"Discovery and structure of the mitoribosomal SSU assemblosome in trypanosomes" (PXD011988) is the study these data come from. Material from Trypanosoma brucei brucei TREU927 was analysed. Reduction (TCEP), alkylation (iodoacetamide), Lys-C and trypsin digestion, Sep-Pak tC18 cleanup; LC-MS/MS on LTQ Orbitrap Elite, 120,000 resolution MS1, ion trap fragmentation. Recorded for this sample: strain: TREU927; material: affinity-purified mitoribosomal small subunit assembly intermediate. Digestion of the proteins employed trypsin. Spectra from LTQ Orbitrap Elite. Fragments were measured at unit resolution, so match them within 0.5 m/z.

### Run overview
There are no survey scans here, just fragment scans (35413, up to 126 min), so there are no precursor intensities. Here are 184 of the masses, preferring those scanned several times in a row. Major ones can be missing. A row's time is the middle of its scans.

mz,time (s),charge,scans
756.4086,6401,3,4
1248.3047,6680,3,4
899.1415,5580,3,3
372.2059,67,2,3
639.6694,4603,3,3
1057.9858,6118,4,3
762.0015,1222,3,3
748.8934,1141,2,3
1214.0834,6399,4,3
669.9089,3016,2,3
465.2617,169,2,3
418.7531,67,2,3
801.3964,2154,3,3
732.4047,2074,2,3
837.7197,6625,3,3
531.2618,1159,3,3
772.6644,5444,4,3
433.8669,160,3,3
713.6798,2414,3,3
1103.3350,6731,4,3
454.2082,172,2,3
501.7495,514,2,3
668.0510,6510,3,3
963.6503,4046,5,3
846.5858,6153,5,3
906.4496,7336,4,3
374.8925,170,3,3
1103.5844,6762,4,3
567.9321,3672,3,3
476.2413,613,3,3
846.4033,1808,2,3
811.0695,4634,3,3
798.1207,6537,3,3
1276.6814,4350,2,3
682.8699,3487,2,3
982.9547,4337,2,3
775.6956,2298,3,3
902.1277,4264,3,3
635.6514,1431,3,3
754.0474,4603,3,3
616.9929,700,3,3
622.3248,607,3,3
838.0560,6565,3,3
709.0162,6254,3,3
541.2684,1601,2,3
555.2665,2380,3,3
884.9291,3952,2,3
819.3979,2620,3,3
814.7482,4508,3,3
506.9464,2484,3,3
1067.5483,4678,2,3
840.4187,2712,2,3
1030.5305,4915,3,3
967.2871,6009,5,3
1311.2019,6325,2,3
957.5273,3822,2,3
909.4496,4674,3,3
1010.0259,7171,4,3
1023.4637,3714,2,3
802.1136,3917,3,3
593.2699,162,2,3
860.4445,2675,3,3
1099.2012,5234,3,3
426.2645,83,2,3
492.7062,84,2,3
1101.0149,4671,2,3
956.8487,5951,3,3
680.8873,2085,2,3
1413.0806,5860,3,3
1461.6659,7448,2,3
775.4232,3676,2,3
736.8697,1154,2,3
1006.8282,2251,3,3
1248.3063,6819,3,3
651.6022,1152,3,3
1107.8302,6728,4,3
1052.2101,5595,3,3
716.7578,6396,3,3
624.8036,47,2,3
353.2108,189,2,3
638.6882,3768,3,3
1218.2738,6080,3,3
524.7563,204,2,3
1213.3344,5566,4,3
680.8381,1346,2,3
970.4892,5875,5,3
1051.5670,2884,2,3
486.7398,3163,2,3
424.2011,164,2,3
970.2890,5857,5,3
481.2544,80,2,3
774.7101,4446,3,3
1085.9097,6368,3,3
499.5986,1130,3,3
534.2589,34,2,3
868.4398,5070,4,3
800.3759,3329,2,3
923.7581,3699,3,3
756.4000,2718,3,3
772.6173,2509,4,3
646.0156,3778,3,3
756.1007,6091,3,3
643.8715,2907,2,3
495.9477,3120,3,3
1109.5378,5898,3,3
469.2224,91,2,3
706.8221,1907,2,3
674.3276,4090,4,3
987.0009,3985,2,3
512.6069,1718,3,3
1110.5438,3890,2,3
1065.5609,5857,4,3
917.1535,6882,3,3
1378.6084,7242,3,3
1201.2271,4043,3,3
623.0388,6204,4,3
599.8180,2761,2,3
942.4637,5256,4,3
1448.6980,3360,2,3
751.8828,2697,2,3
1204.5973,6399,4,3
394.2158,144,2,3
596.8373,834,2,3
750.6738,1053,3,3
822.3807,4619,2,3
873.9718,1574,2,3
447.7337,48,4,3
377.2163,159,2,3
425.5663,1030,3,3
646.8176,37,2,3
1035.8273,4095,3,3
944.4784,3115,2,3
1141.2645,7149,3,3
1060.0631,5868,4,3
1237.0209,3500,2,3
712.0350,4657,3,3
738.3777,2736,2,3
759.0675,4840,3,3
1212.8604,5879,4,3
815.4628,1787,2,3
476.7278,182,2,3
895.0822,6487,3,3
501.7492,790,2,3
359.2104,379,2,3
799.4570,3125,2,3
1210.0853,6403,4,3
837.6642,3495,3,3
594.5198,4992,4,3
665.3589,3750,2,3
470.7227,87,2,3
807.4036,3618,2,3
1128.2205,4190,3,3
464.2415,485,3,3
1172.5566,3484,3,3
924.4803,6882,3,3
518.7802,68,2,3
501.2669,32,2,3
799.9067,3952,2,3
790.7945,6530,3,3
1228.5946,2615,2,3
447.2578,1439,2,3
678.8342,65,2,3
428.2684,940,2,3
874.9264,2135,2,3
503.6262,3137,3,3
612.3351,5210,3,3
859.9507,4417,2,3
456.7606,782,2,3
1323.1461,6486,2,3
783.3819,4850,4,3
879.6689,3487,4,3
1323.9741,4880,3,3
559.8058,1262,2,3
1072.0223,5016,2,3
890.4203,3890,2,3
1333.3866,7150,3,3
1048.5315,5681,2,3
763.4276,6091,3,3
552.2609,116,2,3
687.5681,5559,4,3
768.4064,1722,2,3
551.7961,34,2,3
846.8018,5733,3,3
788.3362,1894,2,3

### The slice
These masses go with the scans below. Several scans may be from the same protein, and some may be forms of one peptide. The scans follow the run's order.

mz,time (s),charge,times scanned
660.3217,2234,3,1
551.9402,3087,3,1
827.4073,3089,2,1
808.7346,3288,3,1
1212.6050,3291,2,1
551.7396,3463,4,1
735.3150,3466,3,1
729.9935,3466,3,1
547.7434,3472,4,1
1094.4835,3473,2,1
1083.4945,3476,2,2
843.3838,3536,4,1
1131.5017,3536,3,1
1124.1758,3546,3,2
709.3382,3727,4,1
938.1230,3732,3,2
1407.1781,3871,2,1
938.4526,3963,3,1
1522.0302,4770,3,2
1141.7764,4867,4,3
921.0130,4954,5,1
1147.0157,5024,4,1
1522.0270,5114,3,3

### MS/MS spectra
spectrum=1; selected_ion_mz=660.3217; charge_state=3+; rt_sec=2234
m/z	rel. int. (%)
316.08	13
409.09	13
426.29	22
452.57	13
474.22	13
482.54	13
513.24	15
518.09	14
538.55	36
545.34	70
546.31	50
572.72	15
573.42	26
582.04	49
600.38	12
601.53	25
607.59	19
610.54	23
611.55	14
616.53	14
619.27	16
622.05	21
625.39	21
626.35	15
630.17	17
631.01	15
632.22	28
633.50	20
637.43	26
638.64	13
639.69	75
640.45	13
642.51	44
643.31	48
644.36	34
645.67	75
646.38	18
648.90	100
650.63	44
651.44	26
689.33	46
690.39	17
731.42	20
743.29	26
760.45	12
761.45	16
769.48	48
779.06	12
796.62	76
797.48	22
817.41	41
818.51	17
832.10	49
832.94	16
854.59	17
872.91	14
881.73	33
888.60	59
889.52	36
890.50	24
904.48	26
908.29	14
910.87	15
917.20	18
First choice: RPDNFIFGQSGAGNNWAK (prob. 0.99)
Source protein: Tubulin beta chain (TB927.1.2330, Q4GYY6)
Peak annotations: {"474.22": "b8^2", "518.09": "y4", "538.55": "b9^2", "545.34": "y11^2", "582.04": "b10^2", "610.54": "b11^2", "630.17": "b5", "632.22": "y5", "645.67": "b12^2", "689.33": "y6", "690.39": "y6 iso1", "731.42": "b14^2", "743.29": "b6", "760.45": "y7", "817.41": "y8", "818.51": "y8 iso1", "881.73": "b16^2", "904.48": "y9", "917.20": "b17^2"}

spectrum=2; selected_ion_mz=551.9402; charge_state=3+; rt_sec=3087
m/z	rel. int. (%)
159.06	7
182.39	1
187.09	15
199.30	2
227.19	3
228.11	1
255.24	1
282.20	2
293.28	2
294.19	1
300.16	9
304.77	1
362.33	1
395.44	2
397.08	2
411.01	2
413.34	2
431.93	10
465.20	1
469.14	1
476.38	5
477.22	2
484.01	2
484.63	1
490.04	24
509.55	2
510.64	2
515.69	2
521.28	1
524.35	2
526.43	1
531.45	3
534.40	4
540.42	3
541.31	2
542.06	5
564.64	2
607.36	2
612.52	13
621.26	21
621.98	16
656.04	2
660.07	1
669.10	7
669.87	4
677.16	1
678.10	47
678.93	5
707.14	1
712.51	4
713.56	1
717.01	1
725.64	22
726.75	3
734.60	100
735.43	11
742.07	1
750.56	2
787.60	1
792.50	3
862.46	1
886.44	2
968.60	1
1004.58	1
First choice: SVLIDLEPGTMDSVR, carrying a sodium ion in place of a proton (+21.982 Da) at an undetermined site (prob. 0.40)
Source protein: Tubulin beta chain (TB927.1.2330, Q4GYY6), if the peptide is right
Peak annotations: {"159.06": "a2", "187.09": "b2", "282.20": "b3-H2O", "300.16": "b3", "397.08": "b7^2", "431.93": "y8^2", "476.38": "y4", "477.22": "y4 iso1", "524.35": "b10^2", "612.52": "y11-H2O^2", "621.26": "y11^2", "678.10": "y12^2", "725.64": "y13-H2O^2", "734.60": "y13^2", "792.50": "b7"}

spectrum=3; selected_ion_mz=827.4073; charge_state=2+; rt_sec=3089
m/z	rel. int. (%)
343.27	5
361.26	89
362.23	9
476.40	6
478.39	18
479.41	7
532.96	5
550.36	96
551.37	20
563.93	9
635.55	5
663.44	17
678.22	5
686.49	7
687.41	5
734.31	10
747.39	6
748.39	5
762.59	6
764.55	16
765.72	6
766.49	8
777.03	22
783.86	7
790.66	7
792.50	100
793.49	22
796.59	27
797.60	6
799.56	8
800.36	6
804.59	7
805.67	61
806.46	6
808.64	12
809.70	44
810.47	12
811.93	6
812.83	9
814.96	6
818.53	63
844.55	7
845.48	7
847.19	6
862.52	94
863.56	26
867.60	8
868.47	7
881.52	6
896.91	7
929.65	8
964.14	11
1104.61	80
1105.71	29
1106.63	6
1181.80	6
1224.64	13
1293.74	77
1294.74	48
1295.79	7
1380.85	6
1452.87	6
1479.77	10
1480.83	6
First choice: SVLIDLEPGTMDSVR + a sodium ion in place of a proton (+21.982 Da) (site open) (prob. 0.90)
Source protein: Tubulin beta chain (TB927.1.2330, Q4GYY6)
Peak annotations: {"343.27": "y3-H2O", "361.26": "y3", "362.23": "y3 iso1", "476.40": "y4", "550.36": "b5", "551.37": "b5 iso1", "635.55": "a6", "663.44": "b6", "734.31": "y13^2", "747.39": "y7-H2O", "764.55": "a7", "792.50": "b7", "793.49": "b7 iso1", "818.53": "p-H2O^2", "844.55": "y8-H2O", "845.48": "y8-NH3", "862.52": "y8", "863.56": "y8 iso1", "1104.61": "y10", "1105.71": "y10 iso1", "1224.64": "y11-NH3", "1293.74": "b12", "1294.74": "b12 iso1", "1380.85": "b13", "1479.77": "b14", "1480.83": "b14 iso1"}

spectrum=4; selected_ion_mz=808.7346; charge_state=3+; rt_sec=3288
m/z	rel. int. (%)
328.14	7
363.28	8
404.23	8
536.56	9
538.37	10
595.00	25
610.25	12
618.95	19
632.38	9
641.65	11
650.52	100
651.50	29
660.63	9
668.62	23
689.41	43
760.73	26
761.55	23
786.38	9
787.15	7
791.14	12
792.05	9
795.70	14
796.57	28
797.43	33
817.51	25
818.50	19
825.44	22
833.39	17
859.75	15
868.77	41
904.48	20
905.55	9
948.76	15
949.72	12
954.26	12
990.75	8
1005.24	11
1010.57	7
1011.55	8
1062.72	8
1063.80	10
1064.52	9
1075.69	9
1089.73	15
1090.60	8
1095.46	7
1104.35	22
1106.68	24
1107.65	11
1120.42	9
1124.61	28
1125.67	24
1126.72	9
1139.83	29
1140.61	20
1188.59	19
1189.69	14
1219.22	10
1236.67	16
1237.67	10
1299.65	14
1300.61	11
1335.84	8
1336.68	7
Compared with scan 1, this peptide measures about 445.24 Da heavier. Recurring here: that scan's y5, y6, y8 and y9. Moved by the same mass, divided by the ion's charge: that scan's b5 to 1075.69 (b9 here), b6 to 1188.59 (b10 here), b12^2 to 868.77 (b16^2 here), b14^2 to 954.26 (b18^2 here), b16^2 to 1104.35 (b20^2 here).
First choice: GQIFRPDNFIFGQSGAGNNWAK (prob. 0.99)
Source protein: Tubulin beta chain (TB927.1.2330, Q4GYY6)
Peak annotations: {"404.23": "y3", "538.37": "b9^2", "595.00": "b10^2", "618.95": "y12^2", "632.38": "y5", "668.62": "b11^2", "689.41": "y6", "795.70": "b14-H2O^2", "817.51": "y8", "868.77": "b16^2", "904.48": "y9", "905.55": "y9 iso1", "954.26": "b18^2", "1063.80": "y19^2", "1075.69": "b9", "1089.73": "y11", "1090.60": "y11 iso1", "1104.35": "b20^2", "1120.42": "y20^2", "1139.83": "b21^2", "1188.59": "b10", "1189.69": "b10 iso1", "1236.67": "y12", "1237.67": "y12 iso1", "1335.84": "b11", "1336.68": "b11 iso1"}

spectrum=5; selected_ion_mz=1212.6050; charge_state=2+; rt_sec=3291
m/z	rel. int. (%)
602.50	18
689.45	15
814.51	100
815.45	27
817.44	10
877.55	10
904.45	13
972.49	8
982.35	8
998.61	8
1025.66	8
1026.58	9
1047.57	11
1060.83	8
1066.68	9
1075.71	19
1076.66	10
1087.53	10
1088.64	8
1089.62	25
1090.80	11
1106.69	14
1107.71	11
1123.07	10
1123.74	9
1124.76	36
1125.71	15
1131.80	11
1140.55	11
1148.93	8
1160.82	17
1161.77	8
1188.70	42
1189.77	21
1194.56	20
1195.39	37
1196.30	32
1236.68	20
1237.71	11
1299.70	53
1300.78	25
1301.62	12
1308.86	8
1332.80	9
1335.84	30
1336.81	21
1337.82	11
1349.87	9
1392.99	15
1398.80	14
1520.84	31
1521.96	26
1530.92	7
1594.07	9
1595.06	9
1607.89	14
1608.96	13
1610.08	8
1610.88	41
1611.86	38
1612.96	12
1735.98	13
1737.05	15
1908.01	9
Same neutral mass as scan 4, in a different charge state and at about the same time. Shared peaks include scan 4's b9, b10, b11, y6, y8, y9, y11 and y12.
First choice: GQIFRPDNFIFGQSGAGNNWAK (prob. 0.90)
Source protein: Tubulin beta chain (TB927.1.2330, Q4GYY6)
Peak annotations: {"602.50": "b5", "689.45": "y6", "814.51": "b7", "815.45": "b7 iso1", "817.44": "y8", "904.45": "y9", "1047.57": "a9", "1075.71": "b9", "1076.66": "b9 iso1", "1089.62": "y11", "1090.80": "y11 iso1", "1188.70": "b10", "1189.77": "b10 iso1", "1236.68": "y12", "1237.71": "y12 iso1", "1335.84": "b11", "1336.81": "b11 iso1", "1349.87": "y13", "1520.84": "b13", "1521.96": "b13 iso1", "1607.89": "b14", "1608.96": "b14 iso1", "1610.88": "y15", "1611.86": "y15 iso1", "1735.98": "b16", "1737.05": "b16 iso1"}

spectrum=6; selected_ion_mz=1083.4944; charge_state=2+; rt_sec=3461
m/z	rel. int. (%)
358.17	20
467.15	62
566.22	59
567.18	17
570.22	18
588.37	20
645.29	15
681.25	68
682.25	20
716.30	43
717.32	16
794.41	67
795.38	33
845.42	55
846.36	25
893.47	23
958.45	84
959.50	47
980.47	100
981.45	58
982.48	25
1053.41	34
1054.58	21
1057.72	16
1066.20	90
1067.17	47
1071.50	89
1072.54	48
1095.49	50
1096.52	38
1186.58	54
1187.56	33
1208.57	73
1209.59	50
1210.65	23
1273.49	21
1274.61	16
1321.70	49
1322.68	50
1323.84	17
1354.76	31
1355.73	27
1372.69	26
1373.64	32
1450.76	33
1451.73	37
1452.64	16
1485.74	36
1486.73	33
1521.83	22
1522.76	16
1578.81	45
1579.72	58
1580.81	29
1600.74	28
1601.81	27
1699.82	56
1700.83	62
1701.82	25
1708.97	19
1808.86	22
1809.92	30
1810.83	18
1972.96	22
First choice: GHYTEGAELIDSVLDVC(cam)C(cam)K (prob. 0.99)
Source protein: Tubulin beta chain (TB927.1.2330, Q4GYY6)
Peak annotations: {"358.17": "b3", "467.15": "y3", "566.22": "y4", "567.18": "y4 iso1", "570.22": "b5-H2O", "588.37": "b5", "645.29": "b6", "681.25": "y5", "682.25": "y5 iso1", "716.30": "b7", "717.32": "b7 iso1", "794.41": "y6", "795.38": "y6 iso1", "845.42": "b8", "846.36": "b8 iso1", "893.47": "y7", "958.45": "b9", "959.50": "b9 iso1", "980.47": "y8", "981.45": "y8 iso1", "1071.50": "b10", "1072.54": "b10 iso1", "1095.49": "y9", "1096.52": "y9 iso1", "1186.58": "b11", "1187.56": "b11 iso1", "1208.57": "y10", "1209.59": "y10 iso1", "1273.49": "b12", "1274.61": "b12 iso1", "1321.70": "y11", "1322.68": "y11 iso1", "1372.69": "b13", "1450.76": "y12", "1451.73": "y12 iso1", "1485.74": "b14", "1486.73": "b14 iso1", "1521.83": "y13", "1522.76": "y13 iso1", "1578.81": "y14", "1600.74": "b15", "1601.81": "b15 iso1", "1699.82": "b16", "1700.83": "b16 iso1", "1808.86": "y16", "1809.92": "y16 iso1"}

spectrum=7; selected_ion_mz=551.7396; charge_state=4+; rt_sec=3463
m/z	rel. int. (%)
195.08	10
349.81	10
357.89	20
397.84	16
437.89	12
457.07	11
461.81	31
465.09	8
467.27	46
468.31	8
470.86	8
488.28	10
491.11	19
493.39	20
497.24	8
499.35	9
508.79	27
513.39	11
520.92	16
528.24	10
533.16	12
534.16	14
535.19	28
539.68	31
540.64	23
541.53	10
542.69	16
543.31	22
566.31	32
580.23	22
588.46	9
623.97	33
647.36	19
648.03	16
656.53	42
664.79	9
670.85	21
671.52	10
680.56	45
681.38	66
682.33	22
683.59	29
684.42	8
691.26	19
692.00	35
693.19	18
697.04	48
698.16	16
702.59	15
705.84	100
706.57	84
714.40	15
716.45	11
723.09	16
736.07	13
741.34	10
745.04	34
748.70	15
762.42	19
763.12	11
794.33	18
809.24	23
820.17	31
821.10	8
Relative to scan 6, this peptide measures about 37.96 Da heavier. The peaks in common include that scan's b7, y3, y4, y5 and y6.
First choice: GHYTEGAELIDSVLDVC(cam)C(cam)K with a potassium ion in place of a proton (+37.956 Da) (unlocalised) (prob. 0.90)
Source protein: Tubulin beta chain (TB927.1.2330, Q4GYY6)
Peak annotations: {"195.08": "b2", "467.27": "y3", "468.31": "y3 iso1", "566.31": "y4", "623.97": "y10^2", "656.53": "b12^2", "680.56": "y11^2", "681.38": "y5", "682.33": "y5 iso1", "697.04": "b13-H2O^2", "705.84": "b13^2", "716.45": "b7", "745.04": "y12^2", "762.42": "b14^2", "794.33": "y6", "809.24": "y14^2", "820.17": "b15^2"}

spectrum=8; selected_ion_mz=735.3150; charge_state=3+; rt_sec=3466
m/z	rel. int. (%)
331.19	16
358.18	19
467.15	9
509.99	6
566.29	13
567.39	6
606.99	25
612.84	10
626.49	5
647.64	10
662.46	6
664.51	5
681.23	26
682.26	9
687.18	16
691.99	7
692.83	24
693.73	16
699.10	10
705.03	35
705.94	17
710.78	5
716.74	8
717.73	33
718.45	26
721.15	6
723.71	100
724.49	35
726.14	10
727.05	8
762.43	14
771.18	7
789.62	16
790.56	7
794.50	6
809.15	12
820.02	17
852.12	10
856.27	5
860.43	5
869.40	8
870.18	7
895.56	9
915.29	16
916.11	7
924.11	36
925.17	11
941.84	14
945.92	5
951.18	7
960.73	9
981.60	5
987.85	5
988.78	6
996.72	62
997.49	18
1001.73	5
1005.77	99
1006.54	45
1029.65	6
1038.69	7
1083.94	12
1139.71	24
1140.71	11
First choice: unidentified

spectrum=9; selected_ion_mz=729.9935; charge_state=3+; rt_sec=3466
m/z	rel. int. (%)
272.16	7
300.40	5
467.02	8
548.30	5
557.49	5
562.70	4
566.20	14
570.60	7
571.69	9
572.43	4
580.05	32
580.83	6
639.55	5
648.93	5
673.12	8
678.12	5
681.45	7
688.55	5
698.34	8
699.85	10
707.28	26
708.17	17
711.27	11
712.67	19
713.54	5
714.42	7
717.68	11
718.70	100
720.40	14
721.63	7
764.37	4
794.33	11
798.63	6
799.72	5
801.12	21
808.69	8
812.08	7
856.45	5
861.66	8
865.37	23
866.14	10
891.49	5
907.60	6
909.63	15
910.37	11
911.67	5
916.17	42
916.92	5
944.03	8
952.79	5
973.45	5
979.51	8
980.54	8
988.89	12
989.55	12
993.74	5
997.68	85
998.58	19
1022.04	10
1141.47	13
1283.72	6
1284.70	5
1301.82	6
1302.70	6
Relative to scan 6, the neutral mass is about 21.98 Da heavier. The peaks in common include scan 6's y3, y4 and y6.
First choice: GHYTEGAELIDSVLDVC(cam)C(cam)K with a sodium ion in place of a proton (+21.982 Da); the site is not settled (prob. 0.90)
Source protein: Tubulin beta chain (TB927.1.2330, Q4GYY6)
Peak annotations: {"467.02": "y3", "566.20": "y4", "711.27": "y18^3", "794.33": "y6", "801.12": "y14^2", "812.08": "b15^2", "861.66": "b16^2", "865.37": "y15^2", "916.17": "y16^2", "988.89": "y17-NH3^2 or y17-H2O^2", "997.68": "y17^2"}

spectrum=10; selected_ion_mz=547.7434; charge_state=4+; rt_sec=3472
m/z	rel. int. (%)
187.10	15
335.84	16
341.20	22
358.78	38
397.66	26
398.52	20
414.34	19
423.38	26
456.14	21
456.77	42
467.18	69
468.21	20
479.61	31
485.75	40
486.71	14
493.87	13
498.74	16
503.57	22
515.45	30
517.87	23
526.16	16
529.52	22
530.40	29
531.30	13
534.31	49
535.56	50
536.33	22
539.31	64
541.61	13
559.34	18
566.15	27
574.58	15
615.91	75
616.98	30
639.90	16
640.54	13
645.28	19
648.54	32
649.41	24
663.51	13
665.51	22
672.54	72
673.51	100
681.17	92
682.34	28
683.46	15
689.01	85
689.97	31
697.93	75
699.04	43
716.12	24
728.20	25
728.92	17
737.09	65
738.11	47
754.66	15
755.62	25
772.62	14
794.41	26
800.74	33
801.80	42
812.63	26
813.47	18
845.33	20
The same neutral mass as scan 9, in a different charge state and at about the same time. A modification may sit on another residue here, which would move the fragments between the two sites. Shared peaks include scan 9's y3, y4, y6 and y14^2.
First choice: GHYTEGAELIDSVLDVC(cam)C(cam)K + a sodium ion in place of a proton (+21.982 Da) (site open) (prob. 0.90)
Source protein: Tubulin beta chain (TB927.1.2330, Q4GYY6)
Peak annotations: {"358.78": "b7^2", "423.38": "b8^2", "467.18": "y3", "468.21": "y3 iso1", "479.61": "b9^2", "559.34": "y9^2", "566.15": "y4", "615.91": "y10^2", "645.28": "b6", "648.54": "b12^2", "672.54": "y11^2", "681.17": "y5", "682.34": "y5 iso1", "697.93": "b13^2", "716.12": "b7", "737.09": "y12^2", "754.66": "b14^2", "772.62": "y13^2", "794.41": "y6", "800.74": "y14^2", "845.33": "b8"}

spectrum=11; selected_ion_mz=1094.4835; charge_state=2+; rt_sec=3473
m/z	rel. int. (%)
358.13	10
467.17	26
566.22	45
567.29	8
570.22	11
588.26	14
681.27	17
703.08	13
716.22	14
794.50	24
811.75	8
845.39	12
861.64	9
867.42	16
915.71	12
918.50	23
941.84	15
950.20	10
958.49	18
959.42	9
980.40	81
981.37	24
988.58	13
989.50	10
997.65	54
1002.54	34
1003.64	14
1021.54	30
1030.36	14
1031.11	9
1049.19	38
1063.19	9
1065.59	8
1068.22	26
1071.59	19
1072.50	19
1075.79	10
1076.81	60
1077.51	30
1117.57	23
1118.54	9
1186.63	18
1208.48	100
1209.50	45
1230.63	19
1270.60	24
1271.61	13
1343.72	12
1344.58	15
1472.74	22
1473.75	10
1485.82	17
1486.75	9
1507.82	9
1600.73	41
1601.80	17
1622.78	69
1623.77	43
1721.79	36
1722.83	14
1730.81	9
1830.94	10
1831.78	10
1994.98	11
Same neutral mass as scan 9, at another charge and at about the same time. A modification may sit on another residue here, which would move the fragments between the two sites. The peaks in common include that scan's b16^2, y3, y4, y6 and y17^2.
First choice: GHYTEGAELIDSVLDVC(cam)C(cam)K with a sodium ion in place of a proton (+21.982 Da); the site is not settled (prob. 0.90)
Source protein: Tubulin beta chain (TB927.1.2330, Q4GYY6)
Peak annotations: {"358.13": "b3", "467.17": "y3", "566.22": "y4", "567.29": "y4 iso1", "570.22": "b5-H2O", "588.26": "b5", "681.27": "y5", "716.22": "b7", "794.50": "y6", "845.39": "b8", "861.64": "b16^2", "958.49": "b9", "959.42": "b9 iso1", "980.40": "y8", "981.37": "y8 iso1", "988.58": "y17-H2O^2", "997.65": "y17^2", "1021.54": "b18^2", "1071.59": "b10", "1117.57": "y9", "1118.54": "y9 iso1", "1208.48": "b11", "1209.50": "b11 iso1", "1230.63": "y10", "1343.72": "y11", "1472.74": "y12", "1473.75": "y12 iso1", "1507.82": "b14", "1600.73": "y14", "1601.80": "y14 iso1", "1622.78": "b15", "1623.77": "b15 iso1", "1721.79": "b16", "1722.83": "b16 iso1", "1830.94": "y16", "1831.78": "y16 iso1"}

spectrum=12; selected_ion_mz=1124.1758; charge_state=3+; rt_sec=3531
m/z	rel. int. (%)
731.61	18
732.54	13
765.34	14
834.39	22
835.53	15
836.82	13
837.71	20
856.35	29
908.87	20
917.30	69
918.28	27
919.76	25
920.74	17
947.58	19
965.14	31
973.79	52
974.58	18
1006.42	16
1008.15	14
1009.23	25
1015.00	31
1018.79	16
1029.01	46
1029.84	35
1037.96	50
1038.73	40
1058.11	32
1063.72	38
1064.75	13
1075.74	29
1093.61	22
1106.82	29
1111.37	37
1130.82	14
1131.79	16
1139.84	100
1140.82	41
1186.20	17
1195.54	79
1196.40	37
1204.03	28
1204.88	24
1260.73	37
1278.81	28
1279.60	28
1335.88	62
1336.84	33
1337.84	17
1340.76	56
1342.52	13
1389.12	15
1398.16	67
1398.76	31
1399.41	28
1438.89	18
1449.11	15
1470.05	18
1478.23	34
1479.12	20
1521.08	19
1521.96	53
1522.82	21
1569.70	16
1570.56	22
First choice: EAESC(cam)DC(cam)LQGFQIC(cam)HSLGGGTGSGMGTLLISK (prob. 0.99)
Source protein: Tubulin beta chain (TB927.1.2330, Q4GYY6)
Peak annotations: {"731.61": "y7", "834.39": "b7-H2O", "835.53": "b7-H2O iso1", "917.30": "y19^2", "919.76": "y9", "920.74": "y9 iso1", "973.79": "y20^2", "1018.79": "b17^2", "1037.96": "y21^2", "1063.72": "y11", "1064.75": "y11 iso1", "1075.74": "b19^2", "1093.61": "b9", "1111.37": "y22^2", "1139.84": "y23^2", "1204.03": "y24^2", "1278.81": "y14", "1279.60": "b11-H2O", "1335.88": "y15", "1336.84": "y15 iso1", "1398.16": "y27^2"}

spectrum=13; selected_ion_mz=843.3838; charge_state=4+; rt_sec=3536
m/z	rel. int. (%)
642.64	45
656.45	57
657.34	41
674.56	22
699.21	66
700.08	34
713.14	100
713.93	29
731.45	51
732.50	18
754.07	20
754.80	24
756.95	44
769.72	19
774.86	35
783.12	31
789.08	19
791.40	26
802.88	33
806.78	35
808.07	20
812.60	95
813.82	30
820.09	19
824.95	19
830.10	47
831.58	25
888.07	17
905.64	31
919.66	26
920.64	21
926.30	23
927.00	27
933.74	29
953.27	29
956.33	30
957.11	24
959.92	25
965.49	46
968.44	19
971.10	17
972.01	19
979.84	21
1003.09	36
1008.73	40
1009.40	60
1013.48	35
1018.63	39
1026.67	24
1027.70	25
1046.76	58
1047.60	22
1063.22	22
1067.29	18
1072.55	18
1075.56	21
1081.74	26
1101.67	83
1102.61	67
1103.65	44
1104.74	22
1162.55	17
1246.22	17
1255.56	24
The same neutral mass as scan 12, in a different charge state and at about the same time. The peaks in common include scan 12's b17^2, y7 and y9.
First choice: EAESC(cam)DC(cam)LQGFQIC(cam)HSLGGGTGSGMGTLLISK (prob. 0.90)
Source protein: Tubulin beta chain (TB927.1.2330, Q4GYY6)
Peak annotations: {"674.56": "y6", "731.45": "y7", "732.50": "y7 iso1", "802.88": "y24^3", "919.66": "y9", "965.49": "b8", "1018.63": "b17^2"}

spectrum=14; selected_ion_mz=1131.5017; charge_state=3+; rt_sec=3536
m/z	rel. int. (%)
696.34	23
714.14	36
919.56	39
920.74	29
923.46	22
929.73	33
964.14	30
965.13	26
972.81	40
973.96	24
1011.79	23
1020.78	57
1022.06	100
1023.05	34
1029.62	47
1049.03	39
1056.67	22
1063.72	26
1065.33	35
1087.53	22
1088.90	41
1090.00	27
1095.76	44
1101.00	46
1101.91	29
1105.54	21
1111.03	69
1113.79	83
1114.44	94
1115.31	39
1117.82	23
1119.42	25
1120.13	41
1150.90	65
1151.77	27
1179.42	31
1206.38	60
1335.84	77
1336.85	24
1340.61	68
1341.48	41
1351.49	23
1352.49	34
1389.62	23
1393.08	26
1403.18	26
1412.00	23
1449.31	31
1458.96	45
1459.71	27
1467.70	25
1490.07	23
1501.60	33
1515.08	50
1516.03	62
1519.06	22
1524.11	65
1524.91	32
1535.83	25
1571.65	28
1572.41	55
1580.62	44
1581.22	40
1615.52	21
First choice: EAESC(cam)DC(cam)LQGFQIC(cam)HSLGGGTGSGMGTLLISK plus a sodium ion in place of a proton (+21.982 Da), site not determined (prob. 0.40)
Source protein: Tubulin beta chain (TB927.1.2330, Q4GYY6), if the peptide is right
Peak annotations: {"696.34": "b6-H2O", "714.14": "b6", "919.56": "y9", "920.74": "y9 iso1", "972.81": "b16^2", "1022.06": "y29^3", "1029.62": "b17^2", "1063.72": "y11", "1088.90": "y31^3", "1111.03": "y22^2", "1335.84": "y15", "1336.85": "y15 iso1", "1340.61": "y26^2", "1524.11": "b29^2", "1535.83": "y17", "1580.62": "b30^2"}

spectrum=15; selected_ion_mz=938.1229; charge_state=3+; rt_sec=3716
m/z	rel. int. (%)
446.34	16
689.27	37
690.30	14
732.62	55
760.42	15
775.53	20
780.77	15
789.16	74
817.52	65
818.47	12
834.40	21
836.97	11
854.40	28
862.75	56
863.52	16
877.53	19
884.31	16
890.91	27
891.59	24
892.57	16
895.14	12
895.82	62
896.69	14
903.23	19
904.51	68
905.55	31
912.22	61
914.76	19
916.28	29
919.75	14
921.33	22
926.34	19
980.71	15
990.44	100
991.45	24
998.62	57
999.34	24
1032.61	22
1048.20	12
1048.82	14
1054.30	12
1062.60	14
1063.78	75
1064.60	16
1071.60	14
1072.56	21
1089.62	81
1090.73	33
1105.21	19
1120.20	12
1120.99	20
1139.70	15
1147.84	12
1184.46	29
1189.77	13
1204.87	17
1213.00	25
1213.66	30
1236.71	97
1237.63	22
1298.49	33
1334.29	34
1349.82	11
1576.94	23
Compared with scan 5, this peptide measures about 388.15 Da heavier. Recurring here: scan 5's y6, y8, y9, y11, y12 and y13. Moved by the same mass: that scan's b10 to 1576.94 (b14 here).
First choice: AGPYGQIFRPDNFIFGQSGAGNNWAK (prob. 0.99)
Source protein: Tubulin beta chain (TB927.1.2330, Q4GYY6)
Peak annotations: {"446.34": "b5", "689.27": "y6", "690.30": "y6 iso1", "732.62": "b13^2", "760.42": "y7", "789.16": "b14^2", "817.52": "y8", "818.47": "y8 iso1", "834.40": "b8", "862.75": "b15^2", "890.91": "b16^2", "895.82": "y24^3", "904.51": "y9", "905.55": "y9 iso1", "912.22": "y17^2", "914.76": "y25^3", "998.62": "b18^2", "1032.61": "y10", "1062.60": "b20^2", "1063.78": "y19^2", "1071.60": "y11-H2O", "1072.56": "y11-NH3", "1089.62": "y11", "1090.73": "y11 iso1", "1120.20": "y20^2", "1184.46": "y21^2", "1213.00": "y22^2", "1236.71": "y12", "1237.63": "y12 iso1", "1298.49": "b24^2", "1349.82": "y13", "1576.94": "b14"}

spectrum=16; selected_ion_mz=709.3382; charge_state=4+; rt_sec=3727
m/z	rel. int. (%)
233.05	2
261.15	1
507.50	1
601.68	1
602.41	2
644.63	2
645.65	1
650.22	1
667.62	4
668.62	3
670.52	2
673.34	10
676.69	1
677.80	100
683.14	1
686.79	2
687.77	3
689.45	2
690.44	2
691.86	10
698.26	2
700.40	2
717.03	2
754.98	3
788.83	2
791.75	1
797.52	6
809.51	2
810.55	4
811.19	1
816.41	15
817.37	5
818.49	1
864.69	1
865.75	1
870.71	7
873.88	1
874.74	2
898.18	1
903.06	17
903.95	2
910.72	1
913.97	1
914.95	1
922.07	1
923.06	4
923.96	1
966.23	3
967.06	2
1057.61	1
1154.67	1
First choice: unknown

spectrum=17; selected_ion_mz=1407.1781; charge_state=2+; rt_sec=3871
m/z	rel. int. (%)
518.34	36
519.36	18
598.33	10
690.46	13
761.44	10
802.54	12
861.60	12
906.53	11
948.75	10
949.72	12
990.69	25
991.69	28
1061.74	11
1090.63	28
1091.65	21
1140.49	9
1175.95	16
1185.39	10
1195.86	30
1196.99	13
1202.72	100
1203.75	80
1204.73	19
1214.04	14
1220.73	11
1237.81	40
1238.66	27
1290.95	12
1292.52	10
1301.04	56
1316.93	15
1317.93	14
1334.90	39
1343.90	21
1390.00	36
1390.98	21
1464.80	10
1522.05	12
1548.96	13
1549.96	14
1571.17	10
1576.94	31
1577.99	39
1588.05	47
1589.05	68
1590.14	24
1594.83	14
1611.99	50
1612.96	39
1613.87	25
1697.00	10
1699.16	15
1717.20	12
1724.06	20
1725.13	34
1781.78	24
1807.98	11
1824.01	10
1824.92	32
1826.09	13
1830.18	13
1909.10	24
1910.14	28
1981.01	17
First choice: AGPYGQIFRPDNFIFGQSGAGN(deam)NWAK (prob. 0.55); or AGPYGQIFRPDNFIFGQSGAGNN(deam)WAK (prob. 0.25)
These differ only in where the modification sits.
Source protein: Tubulin beta chain (TB927.1.2330, Q4GYY6)
Peak annotations for the leading candidate: {"518.34": "y4", "690.46": "y6", "761.44": "y7", "990.69": "b9", "1090.63": "y11", "1091.65": "y11 iso1", "1202.72": "b11", "1203.75": "b11 iso1", "1220.73": "y12-NH3", "1237.81": "y12", "1238.66": "y12 iso1", "1548.96": "a14", "1576.94": "b14", "1594.83": "y15-NH3", "1611.99": "y15", "1612.96": "y15 iso1", "1724.06": "b15", "1824.01": "y17", "1909.10": "b17", "1910.14": "b17 iso1"}

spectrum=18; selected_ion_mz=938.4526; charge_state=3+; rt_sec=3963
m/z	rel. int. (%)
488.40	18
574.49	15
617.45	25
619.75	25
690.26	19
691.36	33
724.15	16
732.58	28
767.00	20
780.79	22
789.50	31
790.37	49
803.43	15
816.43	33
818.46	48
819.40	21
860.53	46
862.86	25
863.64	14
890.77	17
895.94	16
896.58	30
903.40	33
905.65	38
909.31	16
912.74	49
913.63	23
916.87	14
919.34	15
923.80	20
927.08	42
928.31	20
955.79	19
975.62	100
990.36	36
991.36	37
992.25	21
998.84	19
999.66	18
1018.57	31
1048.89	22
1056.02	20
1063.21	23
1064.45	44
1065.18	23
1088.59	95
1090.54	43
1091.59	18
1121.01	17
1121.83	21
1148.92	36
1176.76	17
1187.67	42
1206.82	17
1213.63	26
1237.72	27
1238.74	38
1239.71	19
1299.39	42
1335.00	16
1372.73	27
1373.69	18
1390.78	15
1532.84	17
First choice: AGPYGQIFRPDNFIFGQSGAGN(deam)NWAK (prob. 0.45); or AGPYGQIFRPDNFIFGQSGAGNN(deam)WAK (prob. 0.40)
These differ only in where the modification sits.
Source protein: Tubulin beta chain (TB927.1.2330, Q4GYY6)
Peak annotations for the leading candidate: {"574.49": "b6", "690.26": "y6", "732.58": "b13^2", "790.37": "y21^3", "816.43": "b8-H2O", "818.46": "y8", "819.40": "y8 iso1", "862.86": "b15^2", "905.65": "y9", "912.74": "y17^2", "990.36": "y18^2 or b9", "998.84": "b18^2", "1064.45": "y19^2", "1090.54": "y11", "1091.59": "y11 iso1", "1121.01": "y20^2", "1148.92": "b22^2", "1237.72": "y12"}

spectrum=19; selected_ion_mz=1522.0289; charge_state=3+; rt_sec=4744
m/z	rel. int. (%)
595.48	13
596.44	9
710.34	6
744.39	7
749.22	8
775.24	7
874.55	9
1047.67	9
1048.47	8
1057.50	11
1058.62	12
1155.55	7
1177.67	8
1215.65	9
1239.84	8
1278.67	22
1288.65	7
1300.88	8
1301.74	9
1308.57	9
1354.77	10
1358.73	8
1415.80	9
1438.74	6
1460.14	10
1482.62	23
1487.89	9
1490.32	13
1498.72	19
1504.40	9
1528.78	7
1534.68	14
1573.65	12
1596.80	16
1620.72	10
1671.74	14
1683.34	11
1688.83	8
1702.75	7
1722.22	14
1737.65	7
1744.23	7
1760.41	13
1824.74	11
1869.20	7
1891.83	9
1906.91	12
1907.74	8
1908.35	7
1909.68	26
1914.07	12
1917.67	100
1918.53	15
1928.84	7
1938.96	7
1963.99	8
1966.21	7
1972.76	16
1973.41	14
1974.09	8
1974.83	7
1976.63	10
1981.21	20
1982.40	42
First choice: VSDTVVEPYNTTLSVHQLVEN(deam)SDESMC(cam)IDNEALYDIC(cam)FR (prob. 0.50); or VSDTVVEPYNTTLSVHQ(deam)LVENSDESMC(cam)IDNEALYDIC(cam)FR (prob. 0.15); or VSDTVVEPYN(deam)TTLSVHQLVENSDESMC(cam)IDNEALYDIC(cam)FR (prob. 0.05); or VSDTVVEPYNTTLSVHQLVENSDESMC(cam)IDNEALYDIC(cam)FR with an M+1 precursor (prob. 0.05)
Source protein: Tubulin beta chain (TB927.1.2330, Q4GYY6)
Peak annotations for the leading candidate: {"595.48": "y4", "710.34": "y5", "1057.50": "y8", "1278.67": "a12", "1288.65": "b12-H2O", "1300.88": "y10", "1415.80": "y11", "1438.74": "b26^2", "1460.14": "y37^3", "1528.78": "y12", "1573.65": "y26^2", "1688.83": "y13", "1869.20": "y31^2", "1906.91": "y15", "1907.74": "y15 iso1", "1917.67": "y32^2", "1966.21": "b18-H2O", "1973.41": "y33-H2O^2", "1976.63": "b35-H2O^2", "1982.40": "y33^2"}

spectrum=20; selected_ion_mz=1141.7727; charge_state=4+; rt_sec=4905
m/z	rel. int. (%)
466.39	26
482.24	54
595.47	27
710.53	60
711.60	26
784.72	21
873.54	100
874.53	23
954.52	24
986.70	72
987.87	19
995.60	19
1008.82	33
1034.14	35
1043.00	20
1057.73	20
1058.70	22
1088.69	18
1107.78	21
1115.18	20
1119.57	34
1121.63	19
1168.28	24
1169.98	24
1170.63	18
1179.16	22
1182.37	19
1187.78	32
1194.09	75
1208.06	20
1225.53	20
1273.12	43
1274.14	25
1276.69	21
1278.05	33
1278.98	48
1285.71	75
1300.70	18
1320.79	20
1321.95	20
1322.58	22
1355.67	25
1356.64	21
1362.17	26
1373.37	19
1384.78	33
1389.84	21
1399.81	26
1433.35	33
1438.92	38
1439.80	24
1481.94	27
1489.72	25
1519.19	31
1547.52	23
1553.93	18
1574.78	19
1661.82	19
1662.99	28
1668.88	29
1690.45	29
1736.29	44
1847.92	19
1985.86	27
First choice: VSDTVVEPYNTTLSVHQLVENSDESMC(cam)IDNEALYDIC(cam)FR with an M+1 precursor (prob. 0.80)
Source protein: Tubulin beta chain (TB927.1.2330, Q4GYY6), if the peptide is right
Peak annotations: {"482.24": "y3", "595.47": "y4", "710.53": "y5", "711.60": "y5 iso1", "873.54": "y6", "874.53": "y6 iso1", "986.70": "y7", "987.87": "y7 iso1", "1057.73": "y8", "1119.57": "y18^2", "1187.78": "b11-H2O", "1278.98": "y32^3", "1300.70": "y10", "1574.78": "b28^2"}

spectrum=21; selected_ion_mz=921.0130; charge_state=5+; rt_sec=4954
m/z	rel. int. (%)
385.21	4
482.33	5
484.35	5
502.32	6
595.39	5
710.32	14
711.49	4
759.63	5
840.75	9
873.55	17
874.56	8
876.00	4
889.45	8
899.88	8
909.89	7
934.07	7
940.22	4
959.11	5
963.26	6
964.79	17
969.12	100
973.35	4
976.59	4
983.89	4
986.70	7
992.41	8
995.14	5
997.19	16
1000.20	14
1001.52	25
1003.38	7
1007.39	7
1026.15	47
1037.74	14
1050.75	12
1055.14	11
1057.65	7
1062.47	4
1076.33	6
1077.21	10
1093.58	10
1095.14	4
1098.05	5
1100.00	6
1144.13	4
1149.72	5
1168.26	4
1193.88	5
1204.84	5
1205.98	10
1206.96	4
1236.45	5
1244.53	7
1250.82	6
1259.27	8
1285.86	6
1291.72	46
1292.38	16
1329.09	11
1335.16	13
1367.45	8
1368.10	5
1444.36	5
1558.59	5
First choice: VSDTVVEPYNTTLSVHQLVENSDESM(ox)C(cam)IDNEALYDIC(cam)FR plus a sodium ion in place of a proton (+21.982 Da), site not determined (prob. 0.40)
Source protein: Tubulin beta chain (TB927.1.2330, Q4GYY6), if the peptide is right
Peak annotations: {"385.21": "b4-H2O", "482.33": "y3", "484.35": "b5-H2O", "502.32": "b5", "595.39": "y4", "710.32": "y5", "711.49": "y5 iso1", "873.55": "y6", "874.56": "y6 iso1", "986.70": "y7", "1037.74": "y16^2", "1057.65": "y8", "1095.14": "y17^2", "1291.72": "y32^3", "1367.45": "y34^3"}

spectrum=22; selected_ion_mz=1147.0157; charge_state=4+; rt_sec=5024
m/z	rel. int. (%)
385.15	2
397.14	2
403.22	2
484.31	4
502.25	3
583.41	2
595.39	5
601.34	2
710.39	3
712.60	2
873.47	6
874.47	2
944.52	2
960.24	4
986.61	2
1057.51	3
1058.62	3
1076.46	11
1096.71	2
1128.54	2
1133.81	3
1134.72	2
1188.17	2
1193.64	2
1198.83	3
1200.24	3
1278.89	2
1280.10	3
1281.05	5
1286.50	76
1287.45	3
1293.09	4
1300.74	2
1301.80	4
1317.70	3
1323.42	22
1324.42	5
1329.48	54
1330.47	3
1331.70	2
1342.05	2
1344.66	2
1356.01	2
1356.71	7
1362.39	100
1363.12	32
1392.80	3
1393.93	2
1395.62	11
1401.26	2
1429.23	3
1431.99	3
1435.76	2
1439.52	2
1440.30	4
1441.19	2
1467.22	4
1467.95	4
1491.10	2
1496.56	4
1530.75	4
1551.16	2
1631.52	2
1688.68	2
First choice: VSDTVVEPYNTTLSVHQLVENSDESMC(cam)IDNEALYDIC(cam)FR with a sodium ion in place of a proton (+21.982 Da) (unlocalised) (prob. 0.40)
Source protein: Tubulin beta chain (TB927.1.2330, Q4GYY6), if the peptide is right
Peak annotations: {"385.15": "b4-H2O", "403.22": "b4", "484.31": "b5-H2O", "502.25": "b5", "583.41": "b6-H2O", "595.39": "y4", "601.34": "b6", "710.39": "y5", "873.47": "y6", "874.47": "y6 iso1", "986.61": "y7", "1057.51": "y8", "1076.46": "a10", "1300.74": "y10", "1301.80": "y21^2", "1329.48": "b24^2", "1362.39": "y34^3"}

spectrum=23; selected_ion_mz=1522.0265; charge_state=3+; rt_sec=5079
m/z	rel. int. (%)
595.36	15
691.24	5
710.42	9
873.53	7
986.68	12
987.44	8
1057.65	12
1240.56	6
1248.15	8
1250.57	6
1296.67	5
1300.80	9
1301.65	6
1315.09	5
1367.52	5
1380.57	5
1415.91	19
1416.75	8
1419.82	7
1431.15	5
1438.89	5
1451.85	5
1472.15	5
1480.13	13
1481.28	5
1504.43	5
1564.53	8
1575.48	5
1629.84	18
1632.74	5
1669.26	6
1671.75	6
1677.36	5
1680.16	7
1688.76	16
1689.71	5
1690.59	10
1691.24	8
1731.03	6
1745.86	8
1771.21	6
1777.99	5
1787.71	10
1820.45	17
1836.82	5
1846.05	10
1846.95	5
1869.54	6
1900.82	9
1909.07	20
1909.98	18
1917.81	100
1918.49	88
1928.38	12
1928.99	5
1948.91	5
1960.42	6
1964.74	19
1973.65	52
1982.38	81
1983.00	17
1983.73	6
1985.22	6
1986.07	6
First choice: VSDTVVEPYNTTLSVHQLVEN(deam)SDESMC(cam)IDNEALYDIC(cam)FR (prob. 0.70); or VSDTVVEPYNTTLSVHQ(deam)LVENSDESMC(cam)IDNEALYDIC(cam)FR (prob. 0.15); or VSDTVVEPYNTTLSVHQLVENSDESMC(cam)IDN(deam)EALYDIC(cam)FR (prob. 0.05)
These differ only in where the modification sits.
Source protein: Tubulin beta chain (TB927.1.2330, Q4GYY6)
Peak annotations for the leading candidate: {"595.36": "y4", "710.42": "y5", "873.53": "y6", "986.68": "y7", "1057.65": "y8", "1300.80": "y10", "1301.65": "y10 iso1", "1415.91": "y11", "1416.75": "y11 iso1", "1419.82": "b13", "1438.89": "b26^2", "1480.13": "y24^2", "1575.48": "b28^2", "1629.84": "y27^2", "1632.74": "b29^2", "1688.76": "y13", "1689.71": "y13 iso1", "1731.03": "y29^2", "1787.71": "y30^2", "1869.54": "y31^2", "1909.07": "y32-H2O^2", "1917.81": "y32^2", "1973.65": "y33-H2O^2", "1982.38": "y33^2"}

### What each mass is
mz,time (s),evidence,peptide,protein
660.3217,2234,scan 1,RPDNFIFGQSGAGNNWAK,Tubulin beta chain (Q4GYY6)
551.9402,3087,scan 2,"SVLIDLEPGTMDSVR, carrying a sodium ion in place of a proton (+21.982 Da) at an undetermined site (only a guess)","Tubulin beta chain (Q4GYY6), if the peptide is right"
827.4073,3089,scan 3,SVLIDLEPGTMDSVR with a sodium ion in place of a proton (+21.982 Da) (unlocalised),Tubulin beta chain (Q4GYY6)
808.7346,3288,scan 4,GQIFRPDNFIFGQSGAGNNWAK,Tubulin beta chain (Q4GYY6)
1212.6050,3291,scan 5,GQIFRPDNFIFGQSGAGNNWAK,Tubulin beta chain (Q4GYY6)
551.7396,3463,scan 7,"GHYTEGAELIDSVLDVC(cam)C(cam)K and a potassium ion in place of a proton (+37.956 Da), position not fixed by the fragments",Tubulin beta chain (Q4GYY6)
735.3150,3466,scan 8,unknown,-
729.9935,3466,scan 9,GHYTEGAELIDSVLDVC(cam)C(cam)K with a sodium ion in place of a proton (+21.982 Da) (unlocalised),Tubulin beta chain (Q4GYY6)
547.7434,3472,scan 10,GHYTEGAELIDSVLDVC(cam)C(cam)K with a sodium ion in place of a proton (+21.982 Da); the site is not settled,Tubulin beta chain (Q4GYY6)
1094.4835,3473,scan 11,"GHYTEGAELIDSVLDVC(cam)C(cam)K, carrying a sodium ion in place of a proton (+21.982 Da) at an undetermined site",Tubulin beta chain (Q4GYY6)
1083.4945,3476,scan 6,GHYTEGAELIDSVLDVC(cam)C(cam)K,Tubulin beta chain (Q4GYY6)
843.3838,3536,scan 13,EAESC(cam)DC(cam)LQGFQIC(cam)HSLGGGTGSGMGTLLISK,Tubulin beta chain (Q4GYY6)
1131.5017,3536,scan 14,EAESC(cam)DC(cam)LQGFQIC(cam)HSLGGGTGSGMGTLLISK with a sodium ion in place of a proton (+21.982 Da) (unlocalised) (only a guess),"Tubulin beta chain (Q4GYY6), if the peptide is right"
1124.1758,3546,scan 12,EAESC(cam)DC(cam)LQGFQIC(cam)HSLGGGTGSGMGTLLISK,Tubulin beta chain (Q4GYY6)
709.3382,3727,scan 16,unknown,-
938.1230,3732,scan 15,AGPYGQIFRPDNFIFGQSGAGNNWAK,Tubulin beta chain (Q4GYY6)
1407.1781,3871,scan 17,AGPYGQIFRPDNFIFGQSGAGN(deam)NWAK (site uncertain),Tubulin beta chain (Q4GYY6)
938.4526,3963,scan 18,AGPYGQIFRPDNFIFGQSGAGN(deam)NWAK (site uncertain),Tubulin beta chain (Q4GYY6)
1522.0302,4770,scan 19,VSDTVVEPYNTTLSVHQLVEN(deam)SDESMC(cam)IDNEALYDIC(cam)FR (modification uncertain),Tubulin beta chain (Q4GYY6)
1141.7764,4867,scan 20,VSDTVVEPYNTTLSVHQLVENSDESMC(cam)IDNEALYDIC(cam)FR with an M+1 precursor (uncertain),"Tubulin beta chain (Q4GYY6), if the peptide is right"
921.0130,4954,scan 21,"VSDTVVEPYNTTLSVHQLVENSDESM(ox)C(cam)IDNEALYDIC(cam)FR, carrying a sodium ion in place of a proton (+21.982 Da) at an undetermined site (only a guess)","Tubulin beta chain (Q4GYY6), if the peptide is right"
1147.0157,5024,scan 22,"VSDTVVEPYNTTLSVHQLVENSDESMC(cam)IDNEALYDIC(cam)FR and a sodium ion in place of a proton (+21.982 Da), position not fixed by the fragments (only a guess)","Tubulin beta chain (Q4GYY6), if the peptide is right"
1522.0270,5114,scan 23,VSDTVVEPYNTTLSVHQLVEN(deam)SDESMC(cam)IDNEALYDIC(cam)FR (site uncertain),Tubulin beta chain (Q4GYY6)

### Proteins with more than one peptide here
- Scans 1, 3, 4, 5, 6, 7, 9, 10, 11, 12, 13, 15, 17, 18, 19 and 23: 7 peptides of Tubulin beta chain (TB927.1.2330, Q4GYY6). These scans cover residues 63-154 and 175-213 of its 442 residues. Scans 2, 14, 20, 21 and 22 may belong here too.